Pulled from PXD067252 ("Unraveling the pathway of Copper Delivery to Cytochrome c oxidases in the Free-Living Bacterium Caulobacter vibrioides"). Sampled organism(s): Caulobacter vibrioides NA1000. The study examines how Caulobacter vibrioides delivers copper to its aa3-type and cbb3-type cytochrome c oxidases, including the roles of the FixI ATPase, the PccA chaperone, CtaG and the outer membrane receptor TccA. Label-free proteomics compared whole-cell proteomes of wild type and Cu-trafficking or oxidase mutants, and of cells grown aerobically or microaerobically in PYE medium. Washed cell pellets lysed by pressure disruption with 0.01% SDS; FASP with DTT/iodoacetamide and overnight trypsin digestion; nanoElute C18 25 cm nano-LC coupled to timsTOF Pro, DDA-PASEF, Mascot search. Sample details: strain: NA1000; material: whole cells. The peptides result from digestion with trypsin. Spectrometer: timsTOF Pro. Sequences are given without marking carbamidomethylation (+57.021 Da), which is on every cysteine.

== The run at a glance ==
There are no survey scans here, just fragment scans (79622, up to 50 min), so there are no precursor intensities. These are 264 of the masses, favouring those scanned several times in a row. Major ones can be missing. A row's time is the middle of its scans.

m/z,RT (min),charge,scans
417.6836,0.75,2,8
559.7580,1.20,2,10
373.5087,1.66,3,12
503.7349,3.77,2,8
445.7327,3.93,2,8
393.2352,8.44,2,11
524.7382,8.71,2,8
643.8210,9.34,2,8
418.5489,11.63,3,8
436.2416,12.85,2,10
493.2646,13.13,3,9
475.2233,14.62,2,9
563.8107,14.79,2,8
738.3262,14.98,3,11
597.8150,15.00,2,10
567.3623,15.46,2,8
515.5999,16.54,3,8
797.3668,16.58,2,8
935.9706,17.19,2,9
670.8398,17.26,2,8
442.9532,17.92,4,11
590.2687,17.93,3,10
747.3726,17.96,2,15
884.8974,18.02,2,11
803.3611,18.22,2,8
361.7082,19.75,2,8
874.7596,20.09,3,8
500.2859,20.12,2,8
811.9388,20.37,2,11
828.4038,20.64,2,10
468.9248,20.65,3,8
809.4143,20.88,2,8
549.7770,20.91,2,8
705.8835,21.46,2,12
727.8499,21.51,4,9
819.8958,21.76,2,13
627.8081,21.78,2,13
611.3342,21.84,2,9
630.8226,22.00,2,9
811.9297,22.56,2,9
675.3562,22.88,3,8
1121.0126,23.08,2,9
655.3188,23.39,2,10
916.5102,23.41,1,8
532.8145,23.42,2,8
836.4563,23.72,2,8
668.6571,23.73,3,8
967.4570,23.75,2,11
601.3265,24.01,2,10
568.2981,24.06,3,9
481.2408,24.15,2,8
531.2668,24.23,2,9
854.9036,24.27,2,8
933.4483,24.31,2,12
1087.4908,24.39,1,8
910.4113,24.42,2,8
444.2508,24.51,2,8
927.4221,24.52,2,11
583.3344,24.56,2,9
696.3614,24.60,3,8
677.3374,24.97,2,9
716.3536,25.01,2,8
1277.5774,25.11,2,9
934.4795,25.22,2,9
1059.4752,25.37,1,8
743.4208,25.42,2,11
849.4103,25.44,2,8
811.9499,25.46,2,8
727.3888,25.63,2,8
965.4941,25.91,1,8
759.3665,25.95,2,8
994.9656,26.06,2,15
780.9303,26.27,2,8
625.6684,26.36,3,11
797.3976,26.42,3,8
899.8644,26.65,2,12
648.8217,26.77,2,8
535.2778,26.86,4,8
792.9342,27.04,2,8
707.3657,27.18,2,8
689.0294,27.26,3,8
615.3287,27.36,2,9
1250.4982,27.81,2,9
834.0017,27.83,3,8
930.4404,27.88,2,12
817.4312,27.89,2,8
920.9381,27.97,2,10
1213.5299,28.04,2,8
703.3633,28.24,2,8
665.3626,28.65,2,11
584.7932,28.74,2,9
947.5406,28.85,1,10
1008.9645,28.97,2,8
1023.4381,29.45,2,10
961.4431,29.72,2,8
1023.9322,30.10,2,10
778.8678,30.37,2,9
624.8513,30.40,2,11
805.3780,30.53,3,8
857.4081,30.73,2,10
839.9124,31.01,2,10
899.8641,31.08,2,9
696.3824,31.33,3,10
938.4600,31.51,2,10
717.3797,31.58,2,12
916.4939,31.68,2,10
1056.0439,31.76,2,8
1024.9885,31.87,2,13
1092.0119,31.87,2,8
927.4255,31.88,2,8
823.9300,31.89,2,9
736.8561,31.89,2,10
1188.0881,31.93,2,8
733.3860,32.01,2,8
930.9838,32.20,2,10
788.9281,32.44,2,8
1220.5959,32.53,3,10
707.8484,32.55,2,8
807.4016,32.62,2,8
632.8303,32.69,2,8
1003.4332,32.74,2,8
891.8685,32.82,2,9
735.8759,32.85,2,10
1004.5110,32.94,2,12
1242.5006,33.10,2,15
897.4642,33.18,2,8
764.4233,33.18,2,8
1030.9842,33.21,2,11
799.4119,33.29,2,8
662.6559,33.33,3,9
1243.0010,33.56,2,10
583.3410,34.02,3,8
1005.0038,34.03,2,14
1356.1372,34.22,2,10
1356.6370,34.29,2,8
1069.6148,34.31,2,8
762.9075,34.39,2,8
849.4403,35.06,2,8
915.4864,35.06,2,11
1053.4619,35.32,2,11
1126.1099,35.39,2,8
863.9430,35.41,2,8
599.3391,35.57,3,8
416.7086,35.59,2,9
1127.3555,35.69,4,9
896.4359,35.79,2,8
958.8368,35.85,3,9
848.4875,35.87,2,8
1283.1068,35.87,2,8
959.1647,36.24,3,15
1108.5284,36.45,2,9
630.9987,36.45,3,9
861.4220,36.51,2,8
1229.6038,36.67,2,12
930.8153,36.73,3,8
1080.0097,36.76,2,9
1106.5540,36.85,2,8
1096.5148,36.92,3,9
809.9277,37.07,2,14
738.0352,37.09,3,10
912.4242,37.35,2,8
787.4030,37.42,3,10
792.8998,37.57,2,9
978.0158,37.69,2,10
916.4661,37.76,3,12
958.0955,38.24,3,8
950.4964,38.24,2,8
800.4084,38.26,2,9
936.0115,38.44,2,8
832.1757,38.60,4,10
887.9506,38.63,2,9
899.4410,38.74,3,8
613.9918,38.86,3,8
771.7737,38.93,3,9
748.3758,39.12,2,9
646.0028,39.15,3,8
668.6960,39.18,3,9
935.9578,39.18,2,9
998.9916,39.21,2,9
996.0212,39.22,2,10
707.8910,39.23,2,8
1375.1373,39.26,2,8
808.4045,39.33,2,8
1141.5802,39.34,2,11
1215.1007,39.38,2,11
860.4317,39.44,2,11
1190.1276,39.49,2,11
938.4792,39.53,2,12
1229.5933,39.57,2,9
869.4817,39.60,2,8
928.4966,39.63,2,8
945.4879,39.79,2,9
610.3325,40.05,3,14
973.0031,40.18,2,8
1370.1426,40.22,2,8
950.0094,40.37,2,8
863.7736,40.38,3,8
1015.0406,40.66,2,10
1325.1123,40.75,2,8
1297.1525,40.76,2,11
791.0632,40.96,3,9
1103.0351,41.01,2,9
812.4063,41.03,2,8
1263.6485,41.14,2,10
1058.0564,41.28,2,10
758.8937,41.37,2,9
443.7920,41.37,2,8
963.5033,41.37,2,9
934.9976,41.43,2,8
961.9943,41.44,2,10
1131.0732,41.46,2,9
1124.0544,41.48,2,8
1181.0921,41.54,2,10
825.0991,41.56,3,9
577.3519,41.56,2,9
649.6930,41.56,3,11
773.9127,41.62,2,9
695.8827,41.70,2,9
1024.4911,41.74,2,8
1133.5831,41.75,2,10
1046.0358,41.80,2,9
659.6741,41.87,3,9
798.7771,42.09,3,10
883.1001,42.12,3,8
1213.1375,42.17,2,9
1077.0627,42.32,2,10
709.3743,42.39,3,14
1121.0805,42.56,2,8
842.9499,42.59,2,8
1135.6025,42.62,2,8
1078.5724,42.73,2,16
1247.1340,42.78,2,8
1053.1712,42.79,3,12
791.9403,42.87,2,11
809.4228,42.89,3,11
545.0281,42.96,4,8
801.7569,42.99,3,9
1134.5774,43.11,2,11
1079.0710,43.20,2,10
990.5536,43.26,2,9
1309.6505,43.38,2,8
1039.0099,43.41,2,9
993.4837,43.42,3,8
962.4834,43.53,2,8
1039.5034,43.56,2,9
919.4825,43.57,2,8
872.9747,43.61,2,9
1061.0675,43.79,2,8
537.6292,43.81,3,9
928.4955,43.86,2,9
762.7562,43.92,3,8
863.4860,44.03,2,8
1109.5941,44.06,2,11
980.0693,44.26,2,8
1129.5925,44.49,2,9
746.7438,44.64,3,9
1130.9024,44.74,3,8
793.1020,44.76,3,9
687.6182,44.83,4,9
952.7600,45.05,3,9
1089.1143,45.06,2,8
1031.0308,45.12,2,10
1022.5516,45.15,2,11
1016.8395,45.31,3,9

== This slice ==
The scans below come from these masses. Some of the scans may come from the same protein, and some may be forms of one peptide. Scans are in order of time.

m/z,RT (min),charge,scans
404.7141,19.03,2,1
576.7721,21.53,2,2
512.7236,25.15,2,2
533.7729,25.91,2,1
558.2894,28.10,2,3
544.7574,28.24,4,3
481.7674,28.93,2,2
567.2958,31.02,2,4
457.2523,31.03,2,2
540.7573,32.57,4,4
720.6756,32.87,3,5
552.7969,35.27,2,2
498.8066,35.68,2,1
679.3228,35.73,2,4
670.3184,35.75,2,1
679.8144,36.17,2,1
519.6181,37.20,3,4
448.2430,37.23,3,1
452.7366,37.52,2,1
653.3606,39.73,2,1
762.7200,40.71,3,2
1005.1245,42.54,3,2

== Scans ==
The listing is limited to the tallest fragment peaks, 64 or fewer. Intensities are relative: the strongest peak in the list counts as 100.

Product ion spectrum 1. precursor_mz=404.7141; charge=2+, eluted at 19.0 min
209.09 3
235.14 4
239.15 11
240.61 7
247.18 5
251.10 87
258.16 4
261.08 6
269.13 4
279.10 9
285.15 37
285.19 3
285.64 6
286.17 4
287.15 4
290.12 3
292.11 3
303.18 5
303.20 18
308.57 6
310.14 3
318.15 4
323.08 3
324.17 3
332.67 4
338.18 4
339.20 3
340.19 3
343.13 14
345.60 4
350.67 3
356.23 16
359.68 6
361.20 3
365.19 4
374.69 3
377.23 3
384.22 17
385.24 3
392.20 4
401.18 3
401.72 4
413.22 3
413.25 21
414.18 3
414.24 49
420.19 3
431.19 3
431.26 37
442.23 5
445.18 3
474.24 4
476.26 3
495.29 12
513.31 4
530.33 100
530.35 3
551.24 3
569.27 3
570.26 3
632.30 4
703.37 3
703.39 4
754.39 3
Assigned peaks: 251.10 is a2 | 261.08 is b2-H2O | 279.10 is b2 | 285.15 is int. VQG | 303.20 is y3 | 384.22 is int. VQGV | 413.25 is y4-H2O | 414.24 is y4-NH3 | 431.26 is y4 | 513.31 is y5-NH3 | 530.33 is y5
Best candidate: DYVQGVK (prob. 90%)

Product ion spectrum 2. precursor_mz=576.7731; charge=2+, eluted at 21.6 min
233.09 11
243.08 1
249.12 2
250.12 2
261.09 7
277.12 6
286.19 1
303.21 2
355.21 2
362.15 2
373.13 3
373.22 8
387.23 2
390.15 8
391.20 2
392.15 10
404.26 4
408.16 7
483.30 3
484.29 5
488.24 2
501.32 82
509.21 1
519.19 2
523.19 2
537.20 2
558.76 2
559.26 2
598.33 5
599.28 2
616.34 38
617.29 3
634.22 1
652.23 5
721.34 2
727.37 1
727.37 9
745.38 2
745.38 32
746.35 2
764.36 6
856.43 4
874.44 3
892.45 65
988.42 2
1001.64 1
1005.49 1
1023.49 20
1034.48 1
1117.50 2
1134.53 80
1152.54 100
Assigned peaks: 233.09 is a2 | 243.08 is b2-H2O | 249.12 is int. FE-CO | 261.09 is b2 | 277.12 is int. FE | 286.19 is y2-NH3 | 303.21 is y2 | 355.21 is int. PTR | 387.23 is y3-NH3 | 390.15 is b3-H2O | 392.15 is int. FED | 404.26 is y3 | 408.16 is b3 | 483.30 is y4-H2O | 484.29 is y4-NH3 | 501.32 is y4 | 519.19 is b4-H2O | 523.19 is int. MFED | 537.20 is b4 | 598.33 is y5-H2O | 616.34 is y5 | 634.22 is b5-H2O | 652.23 is b5 | 727.37 is y6-H2O | 745.38 is y6 | 874.44 is y7-H2O | 892.45 is y7 | 988.42 is b8-H2O | 1005.49 is y8-H2O | 1023.49 is y8 | 1152.54 is precursor
Best candidate: EMFEDPTRK (prob. 99%)

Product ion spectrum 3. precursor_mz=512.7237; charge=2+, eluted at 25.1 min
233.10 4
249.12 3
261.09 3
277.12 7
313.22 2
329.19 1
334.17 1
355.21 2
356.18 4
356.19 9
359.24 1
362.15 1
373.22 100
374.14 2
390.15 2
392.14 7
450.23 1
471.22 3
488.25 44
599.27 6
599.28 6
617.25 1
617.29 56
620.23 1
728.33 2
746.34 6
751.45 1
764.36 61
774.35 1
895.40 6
Compared with scan 2, the neutral mass is about 128.10 Da lighter. Shared peaks include that scan's b2. Moved by the same mass: that scan's y4 to 373.22 (y3 here), y5 to 488.25 (y4 here), y6 to 617.29 (y5 here), y7 to 764.36 (y6 here), y8 to 895.40 (y7 here).
Assigned peaks: 233.10 is a2 | 249.12 is int. FE-CO | 261.09 is b2 | 277.12 is int. FE | 355.21 is y3-H2O | 356.19 is y3-NH3 | 373.22 is y3 | 390.15 is b3-H2O | 392.14 is int. FED | 471.22 is y4-NH3 | 488.25 is y4 | 599.28 is y5-H2O | 617.29 is y5 | 746.34 is y6-H2O | 764.36 is y6 | 895.40 is y7
Best candidate: EMFEDPTR (prob. 99%)

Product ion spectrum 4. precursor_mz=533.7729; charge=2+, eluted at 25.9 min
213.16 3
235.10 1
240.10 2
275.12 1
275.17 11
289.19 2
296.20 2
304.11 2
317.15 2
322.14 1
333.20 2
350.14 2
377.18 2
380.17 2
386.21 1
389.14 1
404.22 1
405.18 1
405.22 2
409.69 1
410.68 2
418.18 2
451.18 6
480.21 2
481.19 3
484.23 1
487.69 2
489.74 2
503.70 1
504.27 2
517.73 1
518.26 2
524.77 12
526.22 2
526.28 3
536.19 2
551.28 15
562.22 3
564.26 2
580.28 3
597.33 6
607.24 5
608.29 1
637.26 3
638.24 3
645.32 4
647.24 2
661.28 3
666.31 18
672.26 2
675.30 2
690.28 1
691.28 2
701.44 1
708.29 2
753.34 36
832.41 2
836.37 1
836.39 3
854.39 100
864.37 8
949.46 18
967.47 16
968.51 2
Assigned peaks: 213.16 is b2 | 275.17 is y3 | 296.20 is b3-H2O | 304.11 is int. TSD | 377.18 is y7^2+ | 386.21 is y4-H2O | 404.22 is y4 | 451.18 is int. TSDF | 524.77 is precursor-H2O^2+ | 551.28 is y5 | 645.32 is b6-H2O | 666.31 is y6 | 753.34 is y7 | 836.39 is y8-H2O | 854.39 is y8 | 949.46 is y9-H2O | 967.47 is y9
Best candidate: VLTSDFEGAK (prob. 99%)

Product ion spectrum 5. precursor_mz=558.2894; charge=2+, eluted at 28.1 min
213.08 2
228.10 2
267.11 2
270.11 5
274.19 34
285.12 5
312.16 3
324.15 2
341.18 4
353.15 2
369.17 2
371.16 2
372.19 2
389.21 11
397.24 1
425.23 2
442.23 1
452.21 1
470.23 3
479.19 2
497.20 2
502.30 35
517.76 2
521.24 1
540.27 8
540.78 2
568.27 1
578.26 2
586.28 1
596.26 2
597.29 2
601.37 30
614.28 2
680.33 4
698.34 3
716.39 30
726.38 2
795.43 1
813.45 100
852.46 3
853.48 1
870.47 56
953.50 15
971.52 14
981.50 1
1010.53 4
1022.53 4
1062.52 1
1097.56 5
Assigned peaks: 213.08 is int. PD | 228.10 is b3-H2O | 270.11 is int. GPD | 274.19 is y2 | 285.12 is b4-H2O | 312.16 is int. PDV | 369.17 is int. GPDV | 371.16 is int. TGPD | 372.19 is y3-NH3 | 389.21 is y3 | 497.20 is b6-H2O | 502.30 is y4 | 540.27 is int. PDVID | 586.28 is a7 | 596.26 is b7-H2O | 601.37 is y5 | 614.28 is b7 | 716.39 is y6 | 813.45 is y7 | 852.46 is y8-H2O | 870.47 is y8 | 953.50 is y9-H2O | 971.52 is y9
Best candidate: GSTGPDVIDVR (prob. 99%)

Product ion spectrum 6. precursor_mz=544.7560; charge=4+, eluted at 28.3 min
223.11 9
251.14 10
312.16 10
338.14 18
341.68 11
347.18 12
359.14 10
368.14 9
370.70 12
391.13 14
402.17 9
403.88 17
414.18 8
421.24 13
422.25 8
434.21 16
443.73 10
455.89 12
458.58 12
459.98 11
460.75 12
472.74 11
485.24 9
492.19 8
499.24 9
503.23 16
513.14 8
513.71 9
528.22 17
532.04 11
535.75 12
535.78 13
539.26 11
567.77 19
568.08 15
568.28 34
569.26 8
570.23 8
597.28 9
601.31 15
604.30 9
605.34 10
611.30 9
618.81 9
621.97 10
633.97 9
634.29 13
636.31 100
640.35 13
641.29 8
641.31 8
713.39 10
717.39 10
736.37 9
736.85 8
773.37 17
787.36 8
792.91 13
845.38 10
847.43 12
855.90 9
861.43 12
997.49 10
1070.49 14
Assigned peaks: 312.16 is b5-H2O^2+ | 414.18 is b3 | 443.73 is y7^2+ | 499.24 is int. HTM[Oxidation]L | 503.23 is int. TYHT | 528.22 is b4 | 535.78 is y9-CH4SO^2+ | 567.77 is y9^2+ | 633.97 is y15^3+ | 636.31 is y5 | 641.31 is b5 | 773.37 is y6
Best candidate: FEHNITYHTM[Oxidation]LHAQFDR (prob. 99%)

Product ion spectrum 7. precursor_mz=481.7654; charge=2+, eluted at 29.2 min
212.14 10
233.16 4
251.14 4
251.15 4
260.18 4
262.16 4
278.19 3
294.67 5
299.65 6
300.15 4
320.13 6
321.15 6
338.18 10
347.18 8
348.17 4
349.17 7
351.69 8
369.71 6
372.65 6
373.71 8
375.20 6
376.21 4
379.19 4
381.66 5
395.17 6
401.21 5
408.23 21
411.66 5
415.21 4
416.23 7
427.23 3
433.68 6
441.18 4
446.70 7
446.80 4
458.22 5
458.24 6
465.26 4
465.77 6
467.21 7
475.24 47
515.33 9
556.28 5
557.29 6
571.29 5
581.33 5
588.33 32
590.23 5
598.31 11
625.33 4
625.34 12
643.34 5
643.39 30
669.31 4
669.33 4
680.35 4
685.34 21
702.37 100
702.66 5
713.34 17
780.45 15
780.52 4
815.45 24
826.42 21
Assigned peaks: 233.16 is a2 | 251.15 is int. LH | 294.67 is y4^2+ | 321.15 is y2-NH3 | 338.18 is y2 | 351.69 is y5^2+ | 375.20 is b3 | 408.23 is y6^2+ | 458.22 is y3-NH3 | 475.24 is y3 | 571.29 is y4-NH3 | 588.33 is y4 | 625.34 is b5 | 685.34 is y5-NH3 | 702.37 is y5 | 815.45 is y6
Best candidate: FLNLHYR (prob. 99%)

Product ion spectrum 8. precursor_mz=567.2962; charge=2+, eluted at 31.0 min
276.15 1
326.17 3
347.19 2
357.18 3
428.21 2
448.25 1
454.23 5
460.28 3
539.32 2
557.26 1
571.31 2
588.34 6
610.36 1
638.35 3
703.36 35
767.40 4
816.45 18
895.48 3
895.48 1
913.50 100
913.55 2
Assigned peaks: 276.15 is y2 | 326.17 is int. PID | 347.19 is y3 | 357.18 is int. IDQ | 428.21 is int. DQLA | 448.25 is y8-H2O^2+ | 454.23 is int. PIDQ | 460.28 is y4 | 571.31 is y5-NH3 | 588.34 is y5 | 638.35 is int. PIDQLA | 703.36 is y6 | 816.45 is y7 | 895.48 is y8-H2O | 913.50 is y8
Best candidate: GYPIDQLAEK (prob. 99%)

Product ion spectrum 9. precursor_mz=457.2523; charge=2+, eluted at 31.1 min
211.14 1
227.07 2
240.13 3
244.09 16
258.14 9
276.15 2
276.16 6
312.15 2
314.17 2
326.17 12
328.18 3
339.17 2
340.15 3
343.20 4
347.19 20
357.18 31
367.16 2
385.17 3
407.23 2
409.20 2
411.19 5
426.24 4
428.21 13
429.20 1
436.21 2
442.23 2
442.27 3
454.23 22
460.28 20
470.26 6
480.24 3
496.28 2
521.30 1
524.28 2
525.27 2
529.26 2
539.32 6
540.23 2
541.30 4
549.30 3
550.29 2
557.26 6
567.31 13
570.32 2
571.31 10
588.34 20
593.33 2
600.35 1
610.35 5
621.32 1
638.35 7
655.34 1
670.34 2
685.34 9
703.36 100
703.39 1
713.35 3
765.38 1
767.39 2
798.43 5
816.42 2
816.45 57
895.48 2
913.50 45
Relative to scan 8, the neutral mass is about 220.09 Da lighter. Shared peaks include that scan's y2, y3, y4, y5, y6 and y7.
Assigned peaks: 211.14 is b2 | 244.09 is int. DQ | 258.14 is y2-H2O | 276.16 is y2 | 314.17 is int. LAE | 326.17 is b3 | 347.19 is y3 | 357.18 is int. IDQ | 426.24 is a4 | 428.21 is int. DQLA | 442.23 is int. QLAE | 442.27 is y4-H2O | 454.23 is b4 | 460.28 is y4 | 470.26 is int. IDQL | 539.32 is a5 | 549.30 is b5-H2O | 550.29 is b5-NH3 | 567.31 is b5 | 570.32 is y5-H2O | 571.31 is y5-NH3 | 588.34 is y5 | 610.35 is a6 | 621.32 is b6-NH3 | 638.35 is b6 | 703.36 is y6 | 767.39 is b7 | 798.43 is y7-H2O | 816.45 is y7 | 913.50 is precursor
Best candidate: PIDQLAEK (prob. 99%)

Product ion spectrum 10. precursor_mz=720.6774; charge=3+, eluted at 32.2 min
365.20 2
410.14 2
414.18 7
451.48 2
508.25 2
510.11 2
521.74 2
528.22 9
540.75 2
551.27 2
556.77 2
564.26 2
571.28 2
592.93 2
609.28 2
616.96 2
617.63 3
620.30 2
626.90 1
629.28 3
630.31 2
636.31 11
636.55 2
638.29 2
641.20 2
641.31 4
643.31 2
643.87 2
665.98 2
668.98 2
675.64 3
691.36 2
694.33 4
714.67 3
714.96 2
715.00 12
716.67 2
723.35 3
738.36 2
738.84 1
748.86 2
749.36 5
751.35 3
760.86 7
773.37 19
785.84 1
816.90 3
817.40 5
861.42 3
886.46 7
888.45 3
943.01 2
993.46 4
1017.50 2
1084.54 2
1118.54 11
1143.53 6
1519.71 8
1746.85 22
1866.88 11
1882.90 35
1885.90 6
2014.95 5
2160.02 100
Compared with scan 6, the neutral mass is about 15.98 Da lighter. Recurring here: that scan's b3, b4, b5, y5 and y6.
Assigned peaks: 414.18 is b3 | 521.74 is b8^2+ | 528.22 is b4 | 551.27 is y9-NH3^2+ | 636.31 is y5 | 641.31 is b5 | 694.33 is b11^2+ | 714.67 is precursor-H2O^3+ | 715.00 is precursor-NH3^3+ | 751.35 is y12-H2O^2+ | 773.37 is y6 | 816.90 is y13^2+ | 817.40 is y13^2+ iso1 | 886.46 is y7 | 993.46 is b16^2+ | 1017.50 is y8 | 1118.54 is y9 | 1143.53 is b9 | 1519.71 is y12 | 1746.85 is y14 | 1866.88 is y15-NH3 | 2160.02 is precursor
Best candidate: FEHNITYHTMLHAQFDR (prob. 99%)

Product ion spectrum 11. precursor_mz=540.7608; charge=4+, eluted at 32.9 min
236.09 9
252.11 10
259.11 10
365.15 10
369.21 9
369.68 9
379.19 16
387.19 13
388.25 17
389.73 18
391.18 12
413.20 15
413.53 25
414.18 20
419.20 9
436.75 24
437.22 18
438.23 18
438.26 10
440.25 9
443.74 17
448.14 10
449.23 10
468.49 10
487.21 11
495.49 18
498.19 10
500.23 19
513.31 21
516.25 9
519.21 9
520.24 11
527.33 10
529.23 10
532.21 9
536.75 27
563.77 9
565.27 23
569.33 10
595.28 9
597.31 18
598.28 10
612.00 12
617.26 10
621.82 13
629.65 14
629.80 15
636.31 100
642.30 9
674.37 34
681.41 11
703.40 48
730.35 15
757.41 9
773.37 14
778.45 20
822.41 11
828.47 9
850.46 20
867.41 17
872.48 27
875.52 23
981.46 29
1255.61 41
Same neutral mass as scan 10, at another charge. Recurring here: scan 10's b3, y5 and y6.
Assigned peaks: 259.11 is b2-H2O | 387.19 is y6^2+ | 414.18 is b3 | 419.20 is y10^3+ | 437.22 is y3 | 443.74 is y7^2+ | 565.27 is y4 | 636.31 is y5 | 773.37 is y6 | 1255.61 is y10
Best candidate: FEHNITYHTMLHAQFDR (prob. 90%)

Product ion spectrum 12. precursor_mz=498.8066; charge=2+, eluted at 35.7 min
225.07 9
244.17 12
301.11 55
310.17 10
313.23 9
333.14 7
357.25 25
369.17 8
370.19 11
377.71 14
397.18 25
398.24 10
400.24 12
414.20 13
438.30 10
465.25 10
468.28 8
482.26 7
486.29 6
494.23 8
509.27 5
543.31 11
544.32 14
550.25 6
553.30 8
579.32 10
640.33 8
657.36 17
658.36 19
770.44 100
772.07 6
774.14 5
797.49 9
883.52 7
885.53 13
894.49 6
Assigned peaks: 244.17 is y2 | 301.11 is int. NGE | 357.25 is y3 | 398.24 is int. LLNG | 414.20 is int. LNGE | 468.28 is y4-H2O | 486.29 is y4 | 543.31 is y5 | 640.33 is y6-NH3 | 657.36 is y6 | 770.44 is y7 | 883.52 is y8
Best candidate: LLLNGELPK (prob. 99%)

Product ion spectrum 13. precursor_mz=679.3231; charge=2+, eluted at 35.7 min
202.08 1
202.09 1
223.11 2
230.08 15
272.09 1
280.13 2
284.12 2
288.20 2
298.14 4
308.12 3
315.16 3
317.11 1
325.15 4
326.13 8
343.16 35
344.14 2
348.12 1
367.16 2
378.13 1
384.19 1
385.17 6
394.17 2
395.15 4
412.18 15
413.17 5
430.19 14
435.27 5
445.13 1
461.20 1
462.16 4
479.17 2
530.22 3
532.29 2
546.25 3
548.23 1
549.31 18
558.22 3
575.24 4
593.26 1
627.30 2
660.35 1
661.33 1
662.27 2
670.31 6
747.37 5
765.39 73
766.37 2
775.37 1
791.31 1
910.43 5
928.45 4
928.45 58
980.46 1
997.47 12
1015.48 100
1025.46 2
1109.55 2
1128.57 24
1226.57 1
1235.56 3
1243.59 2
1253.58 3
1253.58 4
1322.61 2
Assigned peaks: 202.08 is a2 | 230.08 is b2 | 288.20 is y2 | 315.16 is a3 | 325.15 is b3-H2O | 326.13 is b3-NH3 | 343.16 is b3 | 412.18 is b4-H2O | 413.17 is b4-NH3 | 430.19 is b4 | 435.27 is y3 | 532.29 is y4-NH3 | 549.31 is y4 | 575.24 is b5-H2O | 593.26 is b5 | 660.35 is y5-H2O | 661.33 is y5-NH3 | 670.31 is precursor-H2O^2+ | 765.39 is y6 | 910.43 is y7-H2O | 928.45 is y7 | 997.47 is y8-H2O | 1015.48 is y8 | 1128.57 is y9 | 1226.57 is y10-NH3 | 1243.59 is y10
Best candidate: NDLSYSENFLR (prob. 99%)

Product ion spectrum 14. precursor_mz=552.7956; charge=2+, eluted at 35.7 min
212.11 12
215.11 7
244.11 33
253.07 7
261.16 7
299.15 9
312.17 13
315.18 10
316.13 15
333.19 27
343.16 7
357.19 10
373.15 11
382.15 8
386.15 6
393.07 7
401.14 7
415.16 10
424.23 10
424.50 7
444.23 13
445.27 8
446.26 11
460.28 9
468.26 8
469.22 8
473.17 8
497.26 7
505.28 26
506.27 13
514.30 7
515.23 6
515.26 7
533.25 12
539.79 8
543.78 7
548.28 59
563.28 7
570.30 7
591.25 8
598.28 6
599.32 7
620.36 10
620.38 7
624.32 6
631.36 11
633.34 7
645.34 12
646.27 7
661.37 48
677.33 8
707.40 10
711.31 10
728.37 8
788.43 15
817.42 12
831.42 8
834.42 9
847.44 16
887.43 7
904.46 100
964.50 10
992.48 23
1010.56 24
Assigned peaks: 333.19 is y2 | 357.19 is int. GWI | 424.23 is y6^2+ | 444.23 is b4 | 515.26 is int. WISQ | 548.28 is y4 | 661.37 is y5 | 847.44 is y6 | 887.43 is y7-NH3 | 904.46 is y7
Best candidate: TVGWISQWK (prob. 99%)

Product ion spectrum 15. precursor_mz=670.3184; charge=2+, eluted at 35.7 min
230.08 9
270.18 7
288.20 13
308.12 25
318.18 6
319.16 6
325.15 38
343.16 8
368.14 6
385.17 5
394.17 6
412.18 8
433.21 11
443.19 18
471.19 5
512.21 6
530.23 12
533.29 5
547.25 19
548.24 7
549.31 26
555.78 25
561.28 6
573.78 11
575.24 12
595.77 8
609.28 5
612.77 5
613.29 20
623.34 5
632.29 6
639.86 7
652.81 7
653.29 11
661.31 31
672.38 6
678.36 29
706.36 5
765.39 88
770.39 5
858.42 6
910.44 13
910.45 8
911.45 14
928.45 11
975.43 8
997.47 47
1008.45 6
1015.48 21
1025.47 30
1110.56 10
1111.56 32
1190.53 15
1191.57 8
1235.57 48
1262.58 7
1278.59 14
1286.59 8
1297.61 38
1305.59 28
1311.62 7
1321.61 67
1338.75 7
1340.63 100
Relative to scan 13, this peptide measures about 18.01 Da lighter. Recurring here: that scan's b2, b3, y2, y4, y6 and y7. Moved by the same mass: that scan's b4 to 412.18, b5 to 575.24, y8 to 997.47, y9 to 1110.56.
Assigned peaks: 230.08 is b2 | 288.20 is y2 | 325.15 is b3-H2O | 343.16 is b3 | 394.17 is b4-H2O | 412.18 is b4 | 433.21 is int. LS[Dehydrated]YS | 547.25 is a5 | 549.31 is y4 | 555.78 is y9^2+ | 575.24 is b5 | 613.29 is y10^2+ | 661.31 is precursor-H2O^2+ | 678.36 is y5 | 765.39 is y6 | 910.44 is y7-H2O | 911.45 is y7-H2O iso1 | 928.45 is y7 | 997.47 is y8 | 1110.56 is y9
Best candidate: NDLS[Dehydrated]YSENFLR (prob. 90%)

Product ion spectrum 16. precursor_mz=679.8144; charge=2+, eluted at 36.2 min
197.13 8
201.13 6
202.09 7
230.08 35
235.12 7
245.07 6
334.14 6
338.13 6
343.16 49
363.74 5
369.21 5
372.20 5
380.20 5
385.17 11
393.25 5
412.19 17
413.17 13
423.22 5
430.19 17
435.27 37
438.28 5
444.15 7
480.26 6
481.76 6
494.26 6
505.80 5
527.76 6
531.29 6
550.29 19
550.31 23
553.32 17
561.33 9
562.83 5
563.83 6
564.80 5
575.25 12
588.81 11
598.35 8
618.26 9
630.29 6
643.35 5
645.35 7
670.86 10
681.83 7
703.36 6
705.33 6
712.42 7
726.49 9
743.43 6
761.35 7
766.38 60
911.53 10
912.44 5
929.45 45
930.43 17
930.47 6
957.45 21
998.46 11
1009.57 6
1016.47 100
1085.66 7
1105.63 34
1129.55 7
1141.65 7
Compared with scan 13, the neutral mass is about 0.98 Da heavier. Recurring here: that scan's b2, b3, b4 and y3. Shifted by that mass: that scan's y4 to 550.29, y6 to 766.38, y7 to 929.45, y8 to 1016.47, y9 to 1129.55.
Assigned peaks: 201.13 is int. LS | 202.09 is a2 | 230.08 is b2 | 245.07 is int. EN[Deamidated] | 338.13 is int. SYS | 343.16 is b3 | 412.19 is b4-H2O | 413.17 is b4-NH3 | 430.19 is b4 | 435.27 is y3 | 550.29 is y4 | 575.25 is b5-H2O | 766.38 is y6 | 929.45 is y7 | 998.46 is y8-H2O | 1016.47 is y8 | 1129.55 is y9
Best candidate: NDLSYSEN[Deamidated]FLR (prob. 99%)

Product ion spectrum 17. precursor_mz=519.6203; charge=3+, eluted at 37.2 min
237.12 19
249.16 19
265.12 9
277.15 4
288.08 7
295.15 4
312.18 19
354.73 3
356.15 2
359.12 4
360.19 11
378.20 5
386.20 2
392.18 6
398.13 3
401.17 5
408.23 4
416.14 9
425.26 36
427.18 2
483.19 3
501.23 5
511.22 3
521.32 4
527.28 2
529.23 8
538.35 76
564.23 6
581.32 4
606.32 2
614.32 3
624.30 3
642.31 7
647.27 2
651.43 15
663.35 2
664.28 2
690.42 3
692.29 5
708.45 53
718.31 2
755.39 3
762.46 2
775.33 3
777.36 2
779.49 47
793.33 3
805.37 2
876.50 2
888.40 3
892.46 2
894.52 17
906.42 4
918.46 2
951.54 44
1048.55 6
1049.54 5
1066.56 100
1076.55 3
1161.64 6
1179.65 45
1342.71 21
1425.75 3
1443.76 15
Assigned peaks: 237.12 is int. TY-CO | 249.16 is int. YI-CO | 265.12 is int. TY | 277.15 is int. YI | 288.08 is int. DGD | 295.15 is y2-NH3 | 312.18 is y2 | 354.73 is y6^2+ | 359.12 is int. DGDA | 360.19 is b3-H2O | 378.20 is b3 | 392.18 is int. YID | 401.17 is int. IDGD | 408.23 is y3-NH3 | 425.26 is y3 | 521.32 is y4-NH3 | 538.35 is y4 | 581.32 is y11-H2O^2+ | 606.32 is b5 | 651.43 is y5 | 663.35 is y12-NH3^2+ | 708.45 is y6 | 762.46 is y7-NH3 | 779.49 is y7 | 876.50 is y8-H2O | 888.40 is b9-H2O | 894.52 is y8 | 906.42 is b9 | 951.54 is y9 | 1048.55 is y10-H2O | 1049.54 is y10-NH3 | 1066.56 is y10 | 1161.64 is y11-H2O | 1179.65 is y11 | 1342.71 is y12 | 1425.75 is y13-H2O | 1443.76 is y13
Best candidate: ITYIDGDAGILLHR (prob. 99%)

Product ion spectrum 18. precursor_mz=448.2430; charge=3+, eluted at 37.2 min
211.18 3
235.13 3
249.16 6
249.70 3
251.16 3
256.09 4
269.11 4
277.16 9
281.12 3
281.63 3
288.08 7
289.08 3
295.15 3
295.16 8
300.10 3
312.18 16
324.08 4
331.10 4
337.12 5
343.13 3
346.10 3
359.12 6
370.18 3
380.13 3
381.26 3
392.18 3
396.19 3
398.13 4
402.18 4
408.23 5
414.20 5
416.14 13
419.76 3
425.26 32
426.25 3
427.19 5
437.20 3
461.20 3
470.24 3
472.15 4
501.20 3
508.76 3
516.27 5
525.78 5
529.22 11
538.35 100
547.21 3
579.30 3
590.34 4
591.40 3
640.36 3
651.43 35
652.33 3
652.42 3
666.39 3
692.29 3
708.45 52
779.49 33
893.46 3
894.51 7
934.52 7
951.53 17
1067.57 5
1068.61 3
Compared with scan 17, the neutral mass is about 214.13 Da lighter. The peaks in common include scan 17's y2, y3, y4, y5, y6, y7, y8 and y9. Shifted by that mass: that scan's b5 to 392.18 (b3 here), b9 to 692.29 (b7 here).
Assigned peaks: 249.16 is a2 | 277.16 is b2 | 295.15 is y2-NH3 | 312.18 is y2 | 359.12 is int. DGDA | 392.18 is b3 | 408.23 is y3-NH3 | 425.26 is y3 | 538.35 is y4 | 590.34 is y11^2+ | 651.43 is y5 | 692.29 is b7 | 708.45 is y6 | 779.49 is y7 | 894.51 is y8 | 934.52 is y9-NH3 | 951.53 is y9
Best candidate: YIDGDAGILLHR (prob. 99%)

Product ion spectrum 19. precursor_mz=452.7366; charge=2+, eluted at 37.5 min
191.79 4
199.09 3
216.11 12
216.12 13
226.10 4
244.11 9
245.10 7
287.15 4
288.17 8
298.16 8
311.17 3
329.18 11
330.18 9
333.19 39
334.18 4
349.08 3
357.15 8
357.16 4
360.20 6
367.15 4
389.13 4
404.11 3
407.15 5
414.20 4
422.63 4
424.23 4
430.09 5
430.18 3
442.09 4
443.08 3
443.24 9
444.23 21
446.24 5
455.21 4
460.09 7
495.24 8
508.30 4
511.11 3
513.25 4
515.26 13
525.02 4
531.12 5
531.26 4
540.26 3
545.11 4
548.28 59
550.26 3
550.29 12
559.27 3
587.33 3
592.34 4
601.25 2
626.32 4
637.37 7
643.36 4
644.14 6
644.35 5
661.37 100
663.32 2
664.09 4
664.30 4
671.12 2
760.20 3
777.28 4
Relative to scan 14, this peptide measures about 200.12 Da lighter. Recurring here: that scan's y2, y4, y5 and y6^2+. Shifted by that mass: that scan's b4 to 244.11 (b2 here).
Assigned peaks: 216.11 is a2 | 226.10 is b2-H2O | 244.11 is b2 | 329.18 is int. ISQ | 333.19 is y2 | 424.23 is y6^2+ | 443.24 is y3-H2O | 444.23 is b4 | 515.26 is int. WISQ | 531.26 is y4-NH3 | 548.28 is y4 | 643.36 is y5-H2O | 661.37 is y5
Best candidate: GWISQWK (prob. 98%)

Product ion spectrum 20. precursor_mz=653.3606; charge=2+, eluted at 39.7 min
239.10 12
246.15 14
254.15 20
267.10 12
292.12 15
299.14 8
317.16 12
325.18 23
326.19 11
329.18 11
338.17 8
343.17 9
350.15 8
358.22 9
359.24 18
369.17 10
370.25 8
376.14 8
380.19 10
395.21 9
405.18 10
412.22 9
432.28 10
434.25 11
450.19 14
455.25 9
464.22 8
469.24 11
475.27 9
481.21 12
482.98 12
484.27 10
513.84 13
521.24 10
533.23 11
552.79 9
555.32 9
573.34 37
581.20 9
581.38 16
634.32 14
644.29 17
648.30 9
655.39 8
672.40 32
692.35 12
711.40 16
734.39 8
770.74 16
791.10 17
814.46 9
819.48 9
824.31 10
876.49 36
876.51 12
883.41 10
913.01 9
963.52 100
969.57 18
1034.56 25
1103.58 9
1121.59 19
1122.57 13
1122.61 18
Assigned peaks: 246.15 is y2 | 254.15 is b3-H2O | 325.18 is b4-H2O | 359.24 is y3 | 412.22 is b5-H2O | 469.24 is b6-H2O | 552.79 is y11-NH3^2+ | 555.32 is y5-H2O | 573.34 is y5 | 634.32 is b7 | 655.39 is y6-NH3 | 672.40 is y6 | 814.46 is b9-H2O | 819.48 is y7 | 876.49 is y8 | 963.52 is y9 | 1034.56 is y10 | 1103.58 is y11-H2O | 1121.59 is y11
Best candidate: ALSASGFVVDIAR (prob. 99%)

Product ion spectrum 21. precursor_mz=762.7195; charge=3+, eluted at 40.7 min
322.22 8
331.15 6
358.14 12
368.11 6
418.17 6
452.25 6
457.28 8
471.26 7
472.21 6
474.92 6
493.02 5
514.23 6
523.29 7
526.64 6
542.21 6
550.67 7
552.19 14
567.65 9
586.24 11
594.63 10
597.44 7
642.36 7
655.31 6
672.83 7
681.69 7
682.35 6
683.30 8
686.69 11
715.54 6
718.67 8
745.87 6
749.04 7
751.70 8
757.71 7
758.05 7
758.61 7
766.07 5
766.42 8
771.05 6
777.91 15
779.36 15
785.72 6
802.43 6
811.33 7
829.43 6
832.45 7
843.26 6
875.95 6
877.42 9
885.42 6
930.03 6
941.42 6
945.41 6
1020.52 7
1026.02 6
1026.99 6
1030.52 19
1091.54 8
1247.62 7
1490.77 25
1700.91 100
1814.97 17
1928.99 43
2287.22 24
Assigned peaks: 358.14 is int. ENN | 472.21 is b4 | 586.24 is b5 | 655.31 is a6 | 683.30 is b6 | 779.36 is b7-NH3 | 802.43 is y14^2+ | 1020.52 is y18-H2O^2+ | 1490.77 is y13 | 1700.91 is y15 | 1814.97 is y16 | 1928.99 is y17
Best candidate: DLENNPIGDFEFSRPTPPLK (prob. 90%)

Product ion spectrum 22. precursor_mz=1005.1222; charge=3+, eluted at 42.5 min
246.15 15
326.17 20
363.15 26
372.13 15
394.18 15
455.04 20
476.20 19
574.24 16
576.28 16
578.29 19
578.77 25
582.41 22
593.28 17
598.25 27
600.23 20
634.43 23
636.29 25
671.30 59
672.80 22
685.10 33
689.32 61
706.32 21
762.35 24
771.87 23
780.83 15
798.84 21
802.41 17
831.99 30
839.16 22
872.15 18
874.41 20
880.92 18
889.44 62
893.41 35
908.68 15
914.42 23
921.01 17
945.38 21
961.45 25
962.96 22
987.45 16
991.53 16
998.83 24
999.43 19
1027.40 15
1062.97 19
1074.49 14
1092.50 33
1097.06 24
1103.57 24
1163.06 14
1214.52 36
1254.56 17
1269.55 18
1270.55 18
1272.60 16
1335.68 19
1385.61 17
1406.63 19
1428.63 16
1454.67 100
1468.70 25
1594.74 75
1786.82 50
Assigned peaks: 246.15 is y2 | 598.25 is b12-H2O^2+ | 671.30 is b14^2+ | 689.32 is y6 | 762.35 is b16-H2O^2+ | 802.41 is y7 | 889.44 is y8 | 987.45 is y9-NH3 | 1062.97 is b21^2+ | 1254.56 is y11 | 1270.55 is b13 | 1454.67 is b15 | 1594.74 is b17-H2O
Best candidate: DAHPM[Oxidation]AVM[Oxidation]TGAVGALSAFYSDSINVDDAR (prob. 90%)

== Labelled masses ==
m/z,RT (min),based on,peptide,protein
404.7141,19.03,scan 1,DYVQGVK,Citrate synthase (A0A0H3C985)
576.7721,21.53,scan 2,EMFEDPTRK,Citrate synthase (A0A0H3C985)
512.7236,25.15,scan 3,EMFEDPTR,Citrate synthase (A0A0H3C985)
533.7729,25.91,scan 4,VLTSDFEGAK,Two-component response regulator (A0A0H3CD37)
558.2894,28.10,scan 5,GSTGPDVIDVR,Citrate synthase (A0A0H3C985)
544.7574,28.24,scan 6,FEHNITYHTM[Oxidation]LHAQFDR,Citrate synthase (A0A0H3C985)
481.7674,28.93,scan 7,FLNLHYR,Two-component response regulator (A0A0H3CD37)
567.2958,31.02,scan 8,GYPIDQLAEK,Citrate synthase (A0A0H3C985)
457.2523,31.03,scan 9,PIDQLAEK,Citrate synthase (A0A0H3C985)
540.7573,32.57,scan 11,FEHNITYHTMLHAQFDR,Citrate synthase (A0A0H3C985)
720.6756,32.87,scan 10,FEHNITYHTMLHAQFDR,Citrate synthase (A0A0H3C985)
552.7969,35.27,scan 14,TVGWISQWK,Citrate synthase (A0A0H3C985)
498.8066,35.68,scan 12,LLLNGELPK,Citrate synthase (A0A0H3C985)
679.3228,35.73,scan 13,NDLSYSENFLR,Citrate synthase (A0A0H3C985)
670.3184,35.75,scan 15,NDLS[Dehydrated]YSENFLR,Citrate synthase (A0A0H3C985)
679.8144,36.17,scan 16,NDLSYSEN[Deamidated]FLR,Citrate synthase (A0A0H3C985)
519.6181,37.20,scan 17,ITYIDGDAGILLHR,Citrate synthase (A0A0H3C985)
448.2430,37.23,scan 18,YIDGDAGILLHR,Citrate synthase (A0A0H3C985)
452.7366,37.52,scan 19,GWISQWK,Citrate synthase (A0A0H3C985)
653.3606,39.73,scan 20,ALSASGFVVDIAR,Two-component response regulator (A0A0H3C740)
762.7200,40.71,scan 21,DLENNPIGDFEFSRPTPPLK,Two-component response regulator (A0A0H3CD37)
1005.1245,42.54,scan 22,DAHPM[Oxidation]AVM[Oxidation]TGAVGALSAFYSDSINVDDAR,Citrate synthase (A0A0H3C985)

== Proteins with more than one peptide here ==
- Scans 1, 2, 3, 5, 6, 8, 9, 10, 11, 12, 13, 14, 15, 16, 17, 18, 19 and 22: 14 peptides of Citrate synthase (CCNA_01983, A0A0H3C985). These scans cover residues 21-31, 56-79, 88-96, 103-119, 127-155, 189-199, 286-292 and 387-404 of its 426 residues.
- Scans 4, 7 and 21: 3 peptides of Two-component response regulator (CCNA_02783, A0A0H3CD37). These scans cover residues 79-85, 247-266 and 322-331 of its 508 residues.